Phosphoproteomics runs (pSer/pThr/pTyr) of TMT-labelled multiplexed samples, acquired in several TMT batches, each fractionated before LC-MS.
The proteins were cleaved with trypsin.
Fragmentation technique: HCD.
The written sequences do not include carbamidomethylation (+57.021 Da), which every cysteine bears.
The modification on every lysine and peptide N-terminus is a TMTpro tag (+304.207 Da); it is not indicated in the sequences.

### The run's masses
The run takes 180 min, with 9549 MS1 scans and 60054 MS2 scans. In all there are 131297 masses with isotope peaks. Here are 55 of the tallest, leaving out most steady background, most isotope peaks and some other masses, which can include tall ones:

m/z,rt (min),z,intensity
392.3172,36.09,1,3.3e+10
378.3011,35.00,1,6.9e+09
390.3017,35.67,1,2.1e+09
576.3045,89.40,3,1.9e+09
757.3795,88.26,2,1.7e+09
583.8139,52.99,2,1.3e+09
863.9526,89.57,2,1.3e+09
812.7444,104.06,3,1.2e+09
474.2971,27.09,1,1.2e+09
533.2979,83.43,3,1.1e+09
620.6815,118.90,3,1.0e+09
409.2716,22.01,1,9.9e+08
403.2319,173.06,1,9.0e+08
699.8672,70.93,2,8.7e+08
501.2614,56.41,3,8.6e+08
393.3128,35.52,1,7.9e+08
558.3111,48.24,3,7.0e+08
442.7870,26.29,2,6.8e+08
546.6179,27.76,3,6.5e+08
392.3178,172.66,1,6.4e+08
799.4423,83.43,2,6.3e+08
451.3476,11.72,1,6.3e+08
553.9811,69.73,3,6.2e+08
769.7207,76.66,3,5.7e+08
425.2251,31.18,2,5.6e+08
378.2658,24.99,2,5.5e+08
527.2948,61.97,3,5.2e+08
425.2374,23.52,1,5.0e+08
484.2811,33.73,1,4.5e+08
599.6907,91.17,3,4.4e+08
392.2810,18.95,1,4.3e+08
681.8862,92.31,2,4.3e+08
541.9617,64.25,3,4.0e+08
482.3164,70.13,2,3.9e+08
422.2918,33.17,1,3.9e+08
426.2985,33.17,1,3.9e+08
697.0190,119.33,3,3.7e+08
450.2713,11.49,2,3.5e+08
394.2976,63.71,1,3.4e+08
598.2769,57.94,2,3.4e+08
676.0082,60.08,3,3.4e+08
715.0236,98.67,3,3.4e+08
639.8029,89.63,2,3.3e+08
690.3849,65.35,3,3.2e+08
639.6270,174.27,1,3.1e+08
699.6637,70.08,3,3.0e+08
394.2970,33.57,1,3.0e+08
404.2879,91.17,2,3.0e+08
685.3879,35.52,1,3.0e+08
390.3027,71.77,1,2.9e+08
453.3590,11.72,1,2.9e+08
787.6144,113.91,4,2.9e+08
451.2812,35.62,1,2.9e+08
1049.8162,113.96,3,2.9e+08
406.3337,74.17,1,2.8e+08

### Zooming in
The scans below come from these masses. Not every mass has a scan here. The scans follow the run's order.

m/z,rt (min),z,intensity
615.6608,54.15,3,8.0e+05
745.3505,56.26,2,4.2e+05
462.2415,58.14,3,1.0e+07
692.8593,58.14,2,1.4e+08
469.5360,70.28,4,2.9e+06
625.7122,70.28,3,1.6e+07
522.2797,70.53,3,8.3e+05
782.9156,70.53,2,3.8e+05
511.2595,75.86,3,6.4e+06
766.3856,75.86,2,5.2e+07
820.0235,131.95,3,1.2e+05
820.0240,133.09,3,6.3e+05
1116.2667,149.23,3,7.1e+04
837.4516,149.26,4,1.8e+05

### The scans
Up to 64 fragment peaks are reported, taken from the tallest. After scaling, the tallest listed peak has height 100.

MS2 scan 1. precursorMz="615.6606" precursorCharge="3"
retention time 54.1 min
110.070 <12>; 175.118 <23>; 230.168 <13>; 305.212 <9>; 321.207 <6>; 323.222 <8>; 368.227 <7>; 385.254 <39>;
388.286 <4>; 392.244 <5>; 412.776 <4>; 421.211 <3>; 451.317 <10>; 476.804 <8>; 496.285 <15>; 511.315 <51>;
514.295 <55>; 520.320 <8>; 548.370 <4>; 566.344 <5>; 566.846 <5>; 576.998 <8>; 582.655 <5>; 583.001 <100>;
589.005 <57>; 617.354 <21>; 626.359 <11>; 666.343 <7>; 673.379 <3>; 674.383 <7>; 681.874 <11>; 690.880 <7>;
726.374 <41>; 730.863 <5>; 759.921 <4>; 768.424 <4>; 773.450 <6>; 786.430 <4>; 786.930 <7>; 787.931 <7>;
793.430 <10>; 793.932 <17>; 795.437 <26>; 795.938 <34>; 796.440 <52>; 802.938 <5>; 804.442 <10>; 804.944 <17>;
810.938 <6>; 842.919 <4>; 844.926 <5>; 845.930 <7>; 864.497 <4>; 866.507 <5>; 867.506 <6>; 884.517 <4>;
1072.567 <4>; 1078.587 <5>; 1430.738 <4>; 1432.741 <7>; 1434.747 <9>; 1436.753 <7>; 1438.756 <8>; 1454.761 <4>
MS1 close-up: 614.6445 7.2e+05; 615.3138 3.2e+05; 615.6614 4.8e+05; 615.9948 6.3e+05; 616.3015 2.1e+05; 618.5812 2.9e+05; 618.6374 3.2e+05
Ion assignments:
175.118,y1 +R
385.254,y3 +PL
514.295,y4 +E
726.374,y6 +PD
392.244,b1 +S
412.776,b2^2+ +K
476.804,b3^2+ +Q
666.343,b6^2+ +S[Phospho]PD
730.863,b7^2+ +E
368.227,y3-NH3
496.285,y4-H2O
511.315,b4-H3PO4^2+
617.354,b6-H3PO4^2+
681.874,b7-H3PO4^2+
583.001,precursor-H3PO4^3+
305.212,intact tag
Call: SKQS[Phospho]PDEPLR (confidence 99%)

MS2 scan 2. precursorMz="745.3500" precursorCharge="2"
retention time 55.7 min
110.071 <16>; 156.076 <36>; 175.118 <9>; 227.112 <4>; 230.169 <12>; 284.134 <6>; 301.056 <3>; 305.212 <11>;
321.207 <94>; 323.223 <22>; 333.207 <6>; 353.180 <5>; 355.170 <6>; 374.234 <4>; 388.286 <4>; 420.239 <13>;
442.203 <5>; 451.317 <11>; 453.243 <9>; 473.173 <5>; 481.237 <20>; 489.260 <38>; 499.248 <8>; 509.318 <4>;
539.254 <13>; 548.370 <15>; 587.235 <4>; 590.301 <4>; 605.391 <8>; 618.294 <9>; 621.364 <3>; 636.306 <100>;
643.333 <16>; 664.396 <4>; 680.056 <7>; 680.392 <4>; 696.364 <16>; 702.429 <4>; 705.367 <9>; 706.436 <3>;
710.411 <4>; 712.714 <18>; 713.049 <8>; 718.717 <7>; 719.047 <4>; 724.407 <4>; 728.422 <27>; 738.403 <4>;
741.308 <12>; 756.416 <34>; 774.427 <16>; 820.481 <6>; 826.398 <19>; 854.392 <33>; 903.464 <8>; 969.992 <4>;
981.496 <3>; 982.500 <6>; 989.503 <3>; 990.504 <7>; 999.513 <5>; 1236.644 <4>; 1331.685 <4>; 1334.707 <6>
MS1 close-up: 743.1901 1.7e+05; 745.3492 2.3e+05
Ion assignments:
156.076,y1 +H
227.112,y2 +A
284.134,y3 +G
355.170,y4 +A
442.203,y5 +S
539.254,y6 +P
636.306,y7 +P
903.464,y10 +PGI
420.239,b1 +D
587.235,b2 +S[Phospho]
741.308,b4 +PG
854.392,b5 +I
618.294,y7-H2O
489.260,b2-H3PO4
643.333,b4-H3PO4
756.416,b5-H3PO4
1236.644,b11-H3PO4
826.398,a5
696.364,precursor-H3PO4^2+
353.180,internal PPSA
481.237,internal PPSAGA
110.071,immonium H
305.212,intact tag
Call: DS[Phospho]PGIPPSAGAH (confidence 99%)

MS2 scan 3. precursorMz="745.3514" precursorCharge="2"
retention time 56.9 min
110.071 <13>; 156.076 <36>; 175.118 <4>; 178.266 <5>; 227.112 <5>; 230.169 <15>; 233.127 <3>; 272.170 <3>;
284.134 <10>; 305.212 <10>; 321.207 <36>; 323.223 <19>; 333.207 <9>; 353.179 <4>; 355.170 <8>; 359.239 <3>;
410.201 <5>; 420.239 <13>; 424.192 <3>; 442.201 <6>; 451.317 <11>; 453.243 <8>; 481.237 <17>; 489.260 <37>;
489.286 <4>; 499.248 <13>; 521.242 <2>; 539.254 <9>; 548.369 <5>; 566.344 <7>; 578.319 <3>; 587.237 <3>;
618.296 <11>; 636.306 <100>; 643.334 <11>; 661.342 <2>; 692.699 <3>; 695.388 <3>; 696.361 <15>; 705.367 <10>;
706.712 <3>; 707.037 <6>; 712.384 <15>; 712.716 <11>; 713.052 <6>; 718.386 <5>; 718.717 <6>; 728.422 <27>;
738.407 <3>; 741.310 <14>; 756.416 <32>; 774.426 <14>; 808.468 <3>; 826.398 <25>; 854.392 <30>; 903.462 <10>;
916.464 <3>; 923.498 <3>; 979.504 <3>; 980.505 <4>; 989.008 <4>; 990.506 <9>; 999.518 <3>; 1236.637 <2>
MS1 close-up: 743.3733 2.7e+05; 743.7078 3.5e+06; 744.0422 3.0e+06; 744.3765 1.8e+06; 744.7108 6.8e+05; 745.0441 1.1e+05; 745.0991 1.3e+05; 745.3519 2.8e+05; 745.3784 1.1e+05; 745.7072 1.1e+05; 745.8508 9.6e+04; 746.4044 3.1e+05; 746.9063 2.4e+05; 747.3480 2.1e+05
The same precursor as scan 2. The peaks in common include that scan's y1, y2, y3, y4, y5, y6, y7 and y10.
Ion assignments:
156.076,y1 +H
227.112,y2 +A
284.134,y3 +G
355.170,y4 +A
442.201,y5 +S
539.254,y6 +P
636.306,y7 +P
903.462,y10 +PGI
420.239,b1 +D
587.237,b2 +S[Phospho]
741.310,b4 +PG
854.392,b5 +I
424.192,y5-H2O
521.242,y6-H2O
618.296,y7-H2O
489.260,b2-H3PO4
643.334,b4-H3PO4
756.416,b5-H3PO4
1236.637,b11-H3PO4
826.398,a5
696.361,precursor-H3PO4^2+
353.179,internal PPSA
410.201,internal PPSAG
481.237,internal PPSAGA
110.071,immonium H
305.212,intact tag
Call: DS[Phospho]PGIPPSAGAH (confidence 99%)

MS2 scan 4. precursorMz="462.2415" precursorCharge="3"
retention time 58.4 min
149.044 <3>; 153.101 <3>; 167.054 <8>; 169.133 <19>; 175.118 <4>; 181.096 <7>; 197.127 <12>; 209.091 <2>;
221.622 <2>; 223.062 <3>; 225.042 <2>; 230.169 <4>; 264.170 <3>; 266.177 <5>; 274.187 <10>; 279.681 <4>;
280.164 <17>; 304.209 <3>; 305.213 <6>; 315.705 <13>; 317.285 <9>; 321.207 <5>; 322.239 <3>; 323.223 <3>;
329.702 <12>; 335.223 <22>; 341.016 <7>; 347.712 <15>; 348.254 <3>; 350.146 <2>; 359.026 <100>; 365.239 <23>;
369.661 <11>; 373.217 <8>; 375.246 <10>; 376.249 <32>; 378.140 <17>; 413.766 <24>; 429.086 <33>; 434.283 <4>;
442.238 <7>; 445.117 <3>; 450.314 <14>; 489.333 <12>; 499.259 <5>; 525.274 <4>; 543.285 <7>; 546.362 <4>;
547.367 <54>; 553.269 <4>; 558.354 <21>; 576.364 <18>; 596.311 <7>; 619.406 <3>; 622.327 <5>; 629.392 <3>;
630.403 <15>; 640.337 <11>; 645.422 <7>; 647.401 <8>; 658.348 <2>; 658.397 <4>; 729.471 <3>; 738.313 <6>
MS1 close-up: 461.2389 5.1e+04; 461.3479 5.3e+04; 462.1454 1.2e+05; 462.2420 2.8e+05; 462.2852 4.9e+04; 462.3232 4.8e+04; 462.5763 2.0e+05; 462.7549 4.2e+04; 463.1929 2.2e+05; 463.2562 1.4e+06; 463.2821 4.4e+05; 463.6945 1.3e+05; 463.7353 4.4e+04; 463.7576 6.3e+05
Ion assignments:
175.118,y1 +R
373.217,y3 +PT
738.313,y6 +PTS[Phospho]
369.661,y6^2+
376.249,b1 +A
489.333,b2 +I
576.364,b3 +S
647.401,b4 +A
442.238,y4-H3PO4
221.622,y4-H3PO4^2+
543.285,y5-H3PO4
640.337,y6-H3PO4
558.354,b3-H2O
629.392,b4-H2O
348.254,a1
619.406,a4
305.213,intact tag
Call: AISAPTS[Phospho]PTR (confidence 95%)

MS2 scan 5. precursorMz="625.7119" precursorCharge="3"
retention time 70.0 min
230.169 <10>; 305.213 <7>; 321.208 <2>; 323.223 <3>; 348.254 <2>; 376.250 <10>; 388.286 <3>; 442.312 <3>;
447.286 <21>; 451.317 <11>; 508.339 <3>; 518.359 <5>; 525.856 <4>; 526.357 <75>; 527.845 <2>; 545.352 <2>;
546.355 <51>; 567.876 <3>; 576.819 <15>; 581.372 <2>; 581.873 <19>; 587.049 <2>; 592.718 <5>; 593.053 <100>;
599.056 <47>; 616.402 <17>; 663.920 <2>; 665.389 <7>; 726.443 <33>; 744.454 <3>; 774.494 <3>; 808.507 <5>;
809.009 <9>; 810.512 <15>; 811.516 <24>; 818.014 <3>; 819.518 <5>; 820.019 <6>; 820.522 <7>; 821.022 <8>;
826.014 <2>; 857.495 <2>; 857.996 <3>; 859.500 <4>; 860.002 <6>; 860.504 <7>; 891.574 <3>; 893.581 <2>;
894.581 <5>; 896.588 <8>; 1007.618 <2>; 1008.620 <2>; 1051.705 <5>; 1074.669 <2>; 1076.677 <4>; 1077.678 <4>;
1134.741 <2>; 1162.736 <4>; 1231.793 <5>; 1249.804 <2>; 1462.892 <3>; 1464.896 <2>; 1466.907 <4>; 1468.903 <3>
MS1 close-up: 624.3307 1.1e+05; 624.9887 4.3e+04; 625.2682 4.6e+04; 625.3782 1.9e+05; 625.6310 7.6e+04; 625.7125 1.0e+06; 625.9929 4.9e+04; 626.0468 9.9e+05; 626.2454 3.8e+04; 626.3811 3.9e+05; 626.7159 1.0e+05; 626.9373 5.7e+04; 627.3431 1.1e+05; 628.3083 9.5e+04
Ion assignments:
451.317,y1 +K
442.312,y2^2+ +K
1051.705,y4 +PA
526.357,y4^2+
665.389,y6^2+ +PT[Phospho]
376.250,b1 +A
447.286,b2 +A
546.355,b3 +V
1134.741,y5-H3PO4
567.876,y5-H3PO4^2+
1231.793,y6-H3PO4
616.402,y6-H3PO4^2+
726.443,b5-H3PO4
663.920,b8-H3PO4^2+
348.254,a1
518.359,a3
593.053,precursor-H3PO4^3+
305.213,intact tag
Call: AAVPT[Phospho]PAKK (confidence 99%)

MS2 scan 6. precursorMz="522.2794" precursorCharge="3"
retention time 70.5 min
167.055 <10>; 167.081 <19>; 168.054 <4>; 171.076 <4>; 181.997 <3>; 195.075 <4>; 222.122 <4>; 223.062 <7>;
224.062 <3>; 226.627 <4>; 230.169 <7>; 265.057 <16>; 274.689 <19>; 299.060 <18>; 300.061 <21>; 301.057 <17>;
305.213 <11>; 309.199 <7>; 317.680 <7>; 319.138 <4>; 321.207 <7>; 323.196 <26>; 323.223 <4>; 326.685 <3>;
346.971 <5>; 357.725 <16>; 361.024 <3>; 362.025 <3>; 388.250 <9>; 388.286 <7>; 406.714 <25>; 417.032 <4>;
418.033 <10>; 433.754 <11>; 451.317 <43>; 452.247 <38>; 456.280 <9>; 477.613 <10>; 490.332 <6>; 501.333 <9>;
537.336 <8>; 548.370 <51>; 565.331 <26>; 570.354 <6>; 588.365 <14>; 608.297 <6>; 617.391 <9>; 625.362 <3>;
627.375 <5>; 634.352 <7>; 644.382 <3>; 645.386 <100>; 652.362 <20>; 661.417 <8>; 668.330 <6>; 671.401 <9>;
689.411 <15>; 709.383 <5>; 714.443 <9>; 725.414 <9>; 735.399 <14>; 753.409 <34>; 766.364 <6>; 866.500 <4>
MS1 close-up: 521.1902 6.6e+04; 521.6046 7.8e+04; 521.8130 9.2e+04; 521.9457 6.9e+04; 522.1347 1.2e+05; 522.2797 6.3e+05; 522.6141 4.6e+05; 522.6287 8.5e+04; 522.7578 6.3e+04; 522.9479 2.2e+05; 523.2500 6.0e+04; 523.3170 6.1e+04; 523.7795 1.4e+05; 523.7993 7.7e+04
Ion assignments:
451.317,y1 +K
548.370,y2 +P
274.689,y2^2+
406.714,y4^2+ +PS[Phospho]
452.247,b1 +M[Oxidation]
565.331,b2 +I
652.362,b3 +S
753.409,b4 +T
617.391,y3-H3PO4
309.199,y3-H3PO4^2+
714.443,y4-H3PO4
357.725,y4-H3PO4^2+
501.333,b2-CH4SO
588.365,b3-CH4SO
634.352,b3-H2O
689.411,b4-CH4SO
735.399,b4-H2O
537.336,a2
725.414,a4
305.213,intact tag
Call: M[Oxidation]ISTPS[Phospho]PK (confidence 99%)

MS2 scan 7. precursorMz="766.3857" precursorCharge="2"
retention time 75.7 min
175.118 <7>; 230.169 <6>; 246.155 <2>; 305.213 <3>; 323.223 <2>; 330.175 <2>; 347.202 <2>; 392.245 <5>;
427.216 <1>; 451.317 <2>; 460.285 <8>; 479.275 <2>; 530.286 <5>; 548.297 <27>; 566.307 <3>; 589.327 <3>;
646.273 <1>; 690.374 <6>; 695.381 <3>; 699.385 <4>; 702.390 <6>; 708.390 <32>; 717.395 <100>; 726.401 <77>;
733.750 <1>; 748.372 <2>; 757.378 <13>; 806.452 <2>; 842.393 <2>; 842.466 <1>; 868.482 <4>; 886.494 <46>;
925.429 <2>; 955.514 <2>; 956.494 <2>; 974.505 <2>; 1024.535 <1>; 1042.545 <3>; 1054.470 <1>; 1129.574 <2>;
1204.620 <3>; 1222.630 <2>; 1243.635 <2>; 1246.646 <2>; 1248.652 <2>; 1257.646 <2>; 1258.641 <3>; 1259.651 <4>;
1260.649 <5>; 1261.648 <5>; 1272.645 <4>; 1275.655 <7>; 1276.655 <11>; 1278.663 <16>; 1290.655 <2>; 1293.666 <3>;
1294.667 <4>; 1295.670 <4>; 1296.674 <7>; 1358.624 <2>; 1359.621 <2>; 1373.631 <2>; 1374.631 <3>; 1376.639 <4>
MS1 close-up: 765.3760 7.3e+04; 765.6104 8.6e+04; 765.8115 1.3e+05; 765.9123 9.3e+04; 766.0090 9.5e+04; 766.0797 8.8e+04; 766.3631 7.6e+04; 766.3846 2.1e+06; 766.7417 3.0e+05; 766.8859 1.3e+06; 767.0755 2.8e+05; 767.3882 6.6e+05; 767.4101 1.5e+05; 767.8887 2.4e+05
Ion assignments:
175.118,y1 +R
246.155,y2 +A
347.202,y3 +T
460.285,y4 +L
589.327,y5 +E
690.374,y6 +T
886.494,y8 +PV
392.245,b1 +S
479.275,b2 +S
646.273,b3 +S[Phospho]
842.393,b5 +PV
330.175,y3-NH3
868.482,y8-H2O
955.514,y9-H3PO4
1042.545,y10-H3PO4
548.297,b3-H3PO4
925.429,b6-H2O
974.505,b7-H3PO4
1054.470,b7-H2O
717.395,precursor-H3PO4^2+
757.378,precursor-H2O^2+
427.216,internal PVTE
305.213,intact tag
Call: SSS[Phospho]PVTELTAR (confidence 99%)

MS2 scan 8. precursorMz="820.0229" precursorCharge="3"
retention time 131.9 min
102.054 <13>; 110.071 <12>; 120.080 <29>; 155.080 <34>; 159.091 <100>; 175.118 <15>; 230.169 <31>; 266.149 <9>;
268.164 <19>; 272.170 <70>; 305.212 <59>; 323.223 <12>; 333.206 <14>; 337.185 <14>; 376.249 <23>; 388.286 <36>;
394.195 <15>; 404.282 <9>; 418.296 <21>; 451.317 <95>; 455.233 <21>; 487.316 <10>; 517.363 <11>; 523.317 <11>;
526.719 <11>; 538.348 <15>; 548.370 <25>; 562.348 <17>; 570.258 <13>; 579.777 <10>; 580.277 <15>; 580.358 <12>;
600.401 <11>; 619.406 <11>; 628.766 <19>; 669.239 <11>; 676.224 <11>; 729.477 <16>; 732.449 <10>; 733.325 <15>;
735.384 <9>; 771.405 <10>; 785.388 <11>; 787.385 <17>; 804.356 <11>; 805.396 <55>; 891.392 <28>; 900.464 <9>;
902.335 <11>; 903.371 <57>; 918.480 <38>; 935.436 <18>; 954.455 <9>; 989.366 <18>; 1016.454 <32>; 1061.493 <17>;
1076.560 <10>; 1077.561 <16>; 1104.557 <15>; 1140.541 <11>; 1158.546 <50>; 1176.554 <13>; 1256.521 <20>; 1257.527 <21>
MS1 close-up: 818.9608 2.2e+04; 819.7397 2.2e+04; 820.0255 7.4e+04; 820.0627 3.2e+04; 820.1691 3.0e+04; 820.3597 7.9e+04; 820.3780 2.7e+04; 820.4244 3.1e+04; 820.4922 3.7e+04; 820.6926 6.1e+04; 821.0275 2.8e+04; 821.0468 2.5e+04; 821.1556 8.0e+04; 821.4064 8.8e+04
Ion assignments:
175.118,y1 +R
272.170,y2 +P
902.335,y7
989.366,y8 +S
1256.521,y11 +PGL
628.766,y11^2+
903.371,b6
1016.454,b7 +I
455.233,y4-H3PO4
570.258,y5-H3PO4
733.325,y6-H3PO4
804.356,y7-H3PO4
891.392,y8-H3PO4
1061.493,y10-H3PO4
1158.546,y11-H3PO4
579.777,y11-H3PO4^2+
805.396,b6-H3PO4
918.480,b7-H3PO4
1104.557,b8-H3PO4
155.080,internal PG
268.164,internal PGL
159.091,immonium W
305.212,intact tag
580.277,y11-H3PO4^2+ M+1
1257.527,y11 M+1
Call: SATS[Phospho]GDIWPGLSAYDNS[Phospho]PR (confidence 40%) or SAT[Phospho]SGDIWPGLSAYDNS[Phospho]PR (confidence 30%) or S[Phospho]ATSGDIWPGLSAYDNS[Phospho]PR (confidence 15%)
These differ only in where the modification sits.

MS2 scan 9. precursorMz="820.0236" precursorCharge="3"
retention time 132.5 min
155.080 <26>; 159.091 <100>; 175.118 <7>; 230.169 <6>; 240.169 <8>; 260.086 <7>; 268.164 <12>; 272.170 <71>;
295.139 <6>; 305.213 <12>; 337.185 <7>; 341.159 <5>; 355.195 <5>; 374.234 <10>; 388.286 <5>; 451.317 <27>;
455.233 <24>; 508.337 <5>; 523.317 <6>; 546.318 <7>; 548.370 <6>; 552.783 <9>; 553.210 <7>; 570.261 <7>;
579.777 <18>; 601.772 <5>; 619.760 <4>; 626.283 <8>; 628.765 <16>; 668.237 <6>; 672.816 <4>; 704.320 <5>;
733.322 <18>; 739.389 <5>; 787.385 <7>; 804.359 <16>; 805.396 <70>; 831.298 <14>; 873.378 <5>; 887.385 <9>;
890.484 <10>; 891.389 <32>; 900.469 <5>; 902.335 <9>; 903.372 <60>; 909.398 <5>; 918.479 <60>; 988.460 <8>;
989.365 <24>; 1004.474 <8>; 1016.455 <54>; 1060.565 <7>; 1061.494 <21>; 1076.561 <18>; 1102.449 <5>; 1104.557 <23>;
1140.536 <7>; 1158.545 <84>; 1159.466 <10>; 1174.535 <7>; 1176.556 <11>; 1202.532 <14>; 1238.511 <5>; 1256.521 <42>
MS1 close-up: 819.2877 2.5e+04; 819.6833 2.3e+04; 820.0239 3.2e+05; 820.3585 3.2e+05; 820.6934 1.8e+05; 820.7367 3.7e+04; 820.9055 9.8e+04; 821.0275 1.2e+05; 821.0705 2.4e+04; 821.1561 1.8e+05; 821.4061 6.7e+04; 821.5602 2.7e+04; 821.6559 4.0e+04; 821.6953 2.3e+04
Ion assignments:
175.118,y1 +R
272.170,y2 +P
553.210,y4 +NS[Phospho]
668.237,y5 +D
831.298,y6 +Y
902.335,y7 +A
989.365,y8 +S
1102.449,y9 +L
1159.466,y10 +G
1256.521,y11 +P
628.765,y11^2+
903.372,b6
1016.455,b7 +I
1202.532,b8 +W
455.233,y4-H3PO4
570.261,y5-H3PO4
733.322,y6-H3PO4
804.359,y7-H3PO4
891.389,y8-H3PO4
1004.474,y9-H3PO4
1061.494,y10-H3PO4
1158.545,y11-H3PO4
1238.511,y11-H2O
579.777,y11-H3PO4^2+
619.760,y11-H2O^2+
672.816,y12-H3PO4^2+
546.318,b3-H3PO4
626.283,b3-H2O
805.396,b6-H3PO4
918.479,b7-H3PO4
1104.557,b8-H3PO4
988.460,a7
1174.535,a8
155.080,internal PG
260.086,internal SGD
268.164,internal PGL
341.159,internal WPG
355.195,internal PGLS
159.091,immonium W
305.213,intact tag
Call: S[Phospho]ATSGDIWPGLSAYDNS[Phospho]PR (confidence 85%) or SAT[Phospho]SGDIWPGLSAYDNS[Phospho]PR (confidence 5%)
These differ only in where the modification sits.

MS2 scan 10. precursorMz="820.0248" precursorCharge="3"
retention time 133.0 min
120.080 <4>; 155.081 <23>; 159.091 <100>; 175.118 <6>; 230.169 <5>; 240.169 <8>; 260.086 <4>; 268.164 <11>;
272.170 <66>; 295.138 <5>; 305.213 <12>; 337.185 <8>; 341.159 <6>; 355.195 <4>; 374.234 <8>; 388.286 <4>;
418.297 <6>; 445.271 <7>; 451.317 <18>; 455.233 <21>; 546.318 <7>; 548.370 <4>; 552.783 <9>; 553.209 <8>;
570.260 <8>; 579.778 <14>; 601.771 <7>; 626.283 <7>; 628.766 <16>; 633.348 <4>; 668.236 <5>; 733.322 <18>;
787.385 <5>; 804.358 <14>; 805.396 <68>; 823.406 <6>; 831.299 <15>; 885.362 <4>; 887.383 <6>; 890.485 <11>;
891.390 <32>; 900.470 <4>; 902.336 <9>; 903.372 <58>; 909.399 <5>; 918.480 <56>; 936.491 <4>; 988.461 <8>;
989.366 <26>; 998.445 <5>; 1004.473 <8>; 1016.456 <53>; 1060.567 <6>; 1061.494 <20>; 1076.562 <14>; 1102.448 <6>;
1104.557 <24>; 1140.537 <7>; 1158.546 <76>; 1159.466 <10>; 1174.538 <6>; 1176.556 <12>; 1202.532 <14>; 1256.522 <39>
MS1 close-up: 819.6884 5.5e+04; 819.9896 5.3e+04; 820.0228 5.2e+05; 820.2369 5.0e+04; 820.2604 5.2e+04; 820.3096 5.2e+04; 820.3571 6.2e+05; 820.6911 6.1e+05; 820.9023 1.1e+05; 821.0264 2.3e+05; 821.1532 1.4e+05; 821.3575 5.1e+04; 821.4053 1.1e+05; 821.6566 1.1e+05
Same precursor as scan 9. Shared peaks include scan 9's y5, y6, y7, y8, y9, y10, y11 and y11^2+.
Ion assignments:
175.118,y1 +R
272.170,y2 +P
553.209,y4 +NS[Phospho]
668.236,y5 +D
831.299,y6 +Y
902.336,y7 +A
989.366,y8 +S
1102.448,y9 +L
1159.466,y10 +G
1256.522,y11 +P
628.766,y11^2+
903.372,b6
1016.456,b7 +I
1202.532,b8 +W
455.233,y4-H3PO4
570.260,y5-H3PO4
733.322,y6-H3PO4
804.358,y7-H3PO4
891.390,y8-H3PO4
1004.473,y9-H3PO4
1061.494,y10-H3PO4
1158.546,y11-H3PO4
579.778,y11-H3PO4^2+
445.271,b2-H3PO4
546.318,b3-H3PO4
626.283,b3-H2O
633.348,b4-H3PO4
805.396,b6-H3PO4
885.362,b6-H2O
918.480,b7-H3PO4
998.445,b7-H2O
1104.557,b8-H3PO4
988.461,a7
1174.538,a8
155.081,internal PG
260.086,internal SGD
268.164,internal PGL
341.159,internal WPG
355.195,internal PGLS
159.091,immonium W
305.213,intact tag
Call: S[Phospho]ATSGDIWPGLSAYDNS[Phospho]PR (confidence 95%)

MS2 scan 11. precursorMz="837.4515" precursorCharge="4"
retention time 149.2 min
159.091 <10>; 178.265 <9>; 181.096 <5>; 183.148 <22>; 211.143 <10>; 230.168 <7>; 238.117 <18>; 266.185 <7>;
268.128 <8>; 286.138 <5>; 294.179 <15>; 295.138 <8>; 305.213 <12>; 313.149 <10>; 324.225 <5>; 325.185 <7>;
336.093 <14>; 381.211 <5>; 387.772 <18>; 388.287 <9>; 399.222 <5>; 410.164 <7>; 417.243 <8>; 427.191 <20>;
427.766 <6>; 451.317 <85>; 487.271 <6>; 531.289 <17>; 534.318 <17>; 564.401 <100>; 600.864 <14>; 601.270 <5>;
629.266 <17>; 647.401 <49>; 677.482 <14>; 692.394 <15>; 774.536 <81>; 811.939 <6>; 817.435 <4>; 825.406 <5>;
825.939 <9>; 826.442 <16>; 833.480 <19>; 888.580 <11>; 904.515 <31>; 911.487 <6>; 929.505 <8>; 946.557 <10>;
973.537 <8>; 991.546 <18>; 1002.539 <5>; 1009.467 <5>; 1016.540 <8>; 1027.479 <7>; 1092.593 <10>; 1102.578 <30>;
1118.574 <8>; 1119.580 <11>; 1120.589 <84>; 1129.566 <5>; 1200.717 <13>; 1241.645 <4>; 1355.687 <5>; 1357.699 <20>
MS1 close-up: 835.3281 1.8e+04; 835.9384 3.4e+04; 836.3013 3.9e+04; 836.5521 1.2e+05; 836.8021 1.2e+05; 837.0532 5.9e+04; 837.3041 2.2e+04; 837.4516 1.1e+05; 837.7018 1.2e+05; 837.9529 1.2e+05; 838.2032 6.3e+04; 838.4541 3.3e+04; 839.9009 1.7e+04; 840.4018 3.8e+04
Ion assignments:
451.317,y1 +K
564.401,y2 +L
677.482,y3 +I
774.536,y4 +P
387.772,y4^2+
888.580,y5 +N
1200.717,y8 +PSQ
600.864,y8^2+
946.557,y15^2+
534.318,b2 +TQ
647.401,b3 +L
833.480,b4 +W
904.515,b5 +A
991.546,b6 +S
1120.589,b7 +E
973.537,b6-H2O
1102.578,b7-H2O
1357.699,b10-H3PO4
1092.593,a7
183.148,internal LP-CO
211.143,internal LP
268.128,internal PTS-H2O
286.138,internal PTS
294.179,internal PPV
295.138,internal PSQ-H2O
313.149,internal PSQ
324.225,internal PIL
325.185,internal NPI
336.093,internal PGT[Phospho]
399.222,internal PTSL
427.191,internal PSQN
629.266,internal PGT[Phospho]PPV
159.091,immonium W
305.213,intact tag
Call: TQLWASEPGT[Phospho]PPVPTSLPSQNPILK (confidence 98%)

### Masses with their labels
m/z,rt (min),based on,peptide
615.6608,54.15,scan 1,SKQS[Phospho]PDEPLR
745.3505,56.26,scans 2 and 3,DS[Phospho]PGIPPSAGAH
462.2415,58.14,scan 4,AISAPTS[Phospho]PTR
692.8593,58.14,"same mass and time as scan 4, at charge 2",AISAPTS[Phospho]PTR
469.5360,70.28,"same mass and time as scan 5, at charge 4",AAVPT[Phospho]PAKK
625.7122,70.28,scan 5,AAVPT[Phospho]PAKK
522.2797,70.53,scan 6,M[Oxidation]ISTPS[Phospho]PK
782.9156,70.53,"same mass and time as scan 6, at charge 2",M[Oxidation]ISTPS[Phospho]PK
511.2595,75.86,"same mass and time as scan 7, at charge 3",SSS[Phospho]PVTELTAR
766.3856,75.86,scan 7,SSS[Phospho]PVTELTAR
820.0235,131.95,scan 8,SATS[Phospho]GDIWPGLSAYDNS[Phospho]PR (site uncertain)
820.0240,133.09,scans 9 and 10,S[Phospho]ATSGDIWPGLSAYDNS[Phospho]PR
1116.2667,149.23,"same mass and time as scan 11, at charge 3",TQLWASEPGT[Phospho]PPVPTSLPSQNPILK
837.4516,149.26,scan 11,TQLWASEPGT[Phospho]PPVPTSLPSQNPILK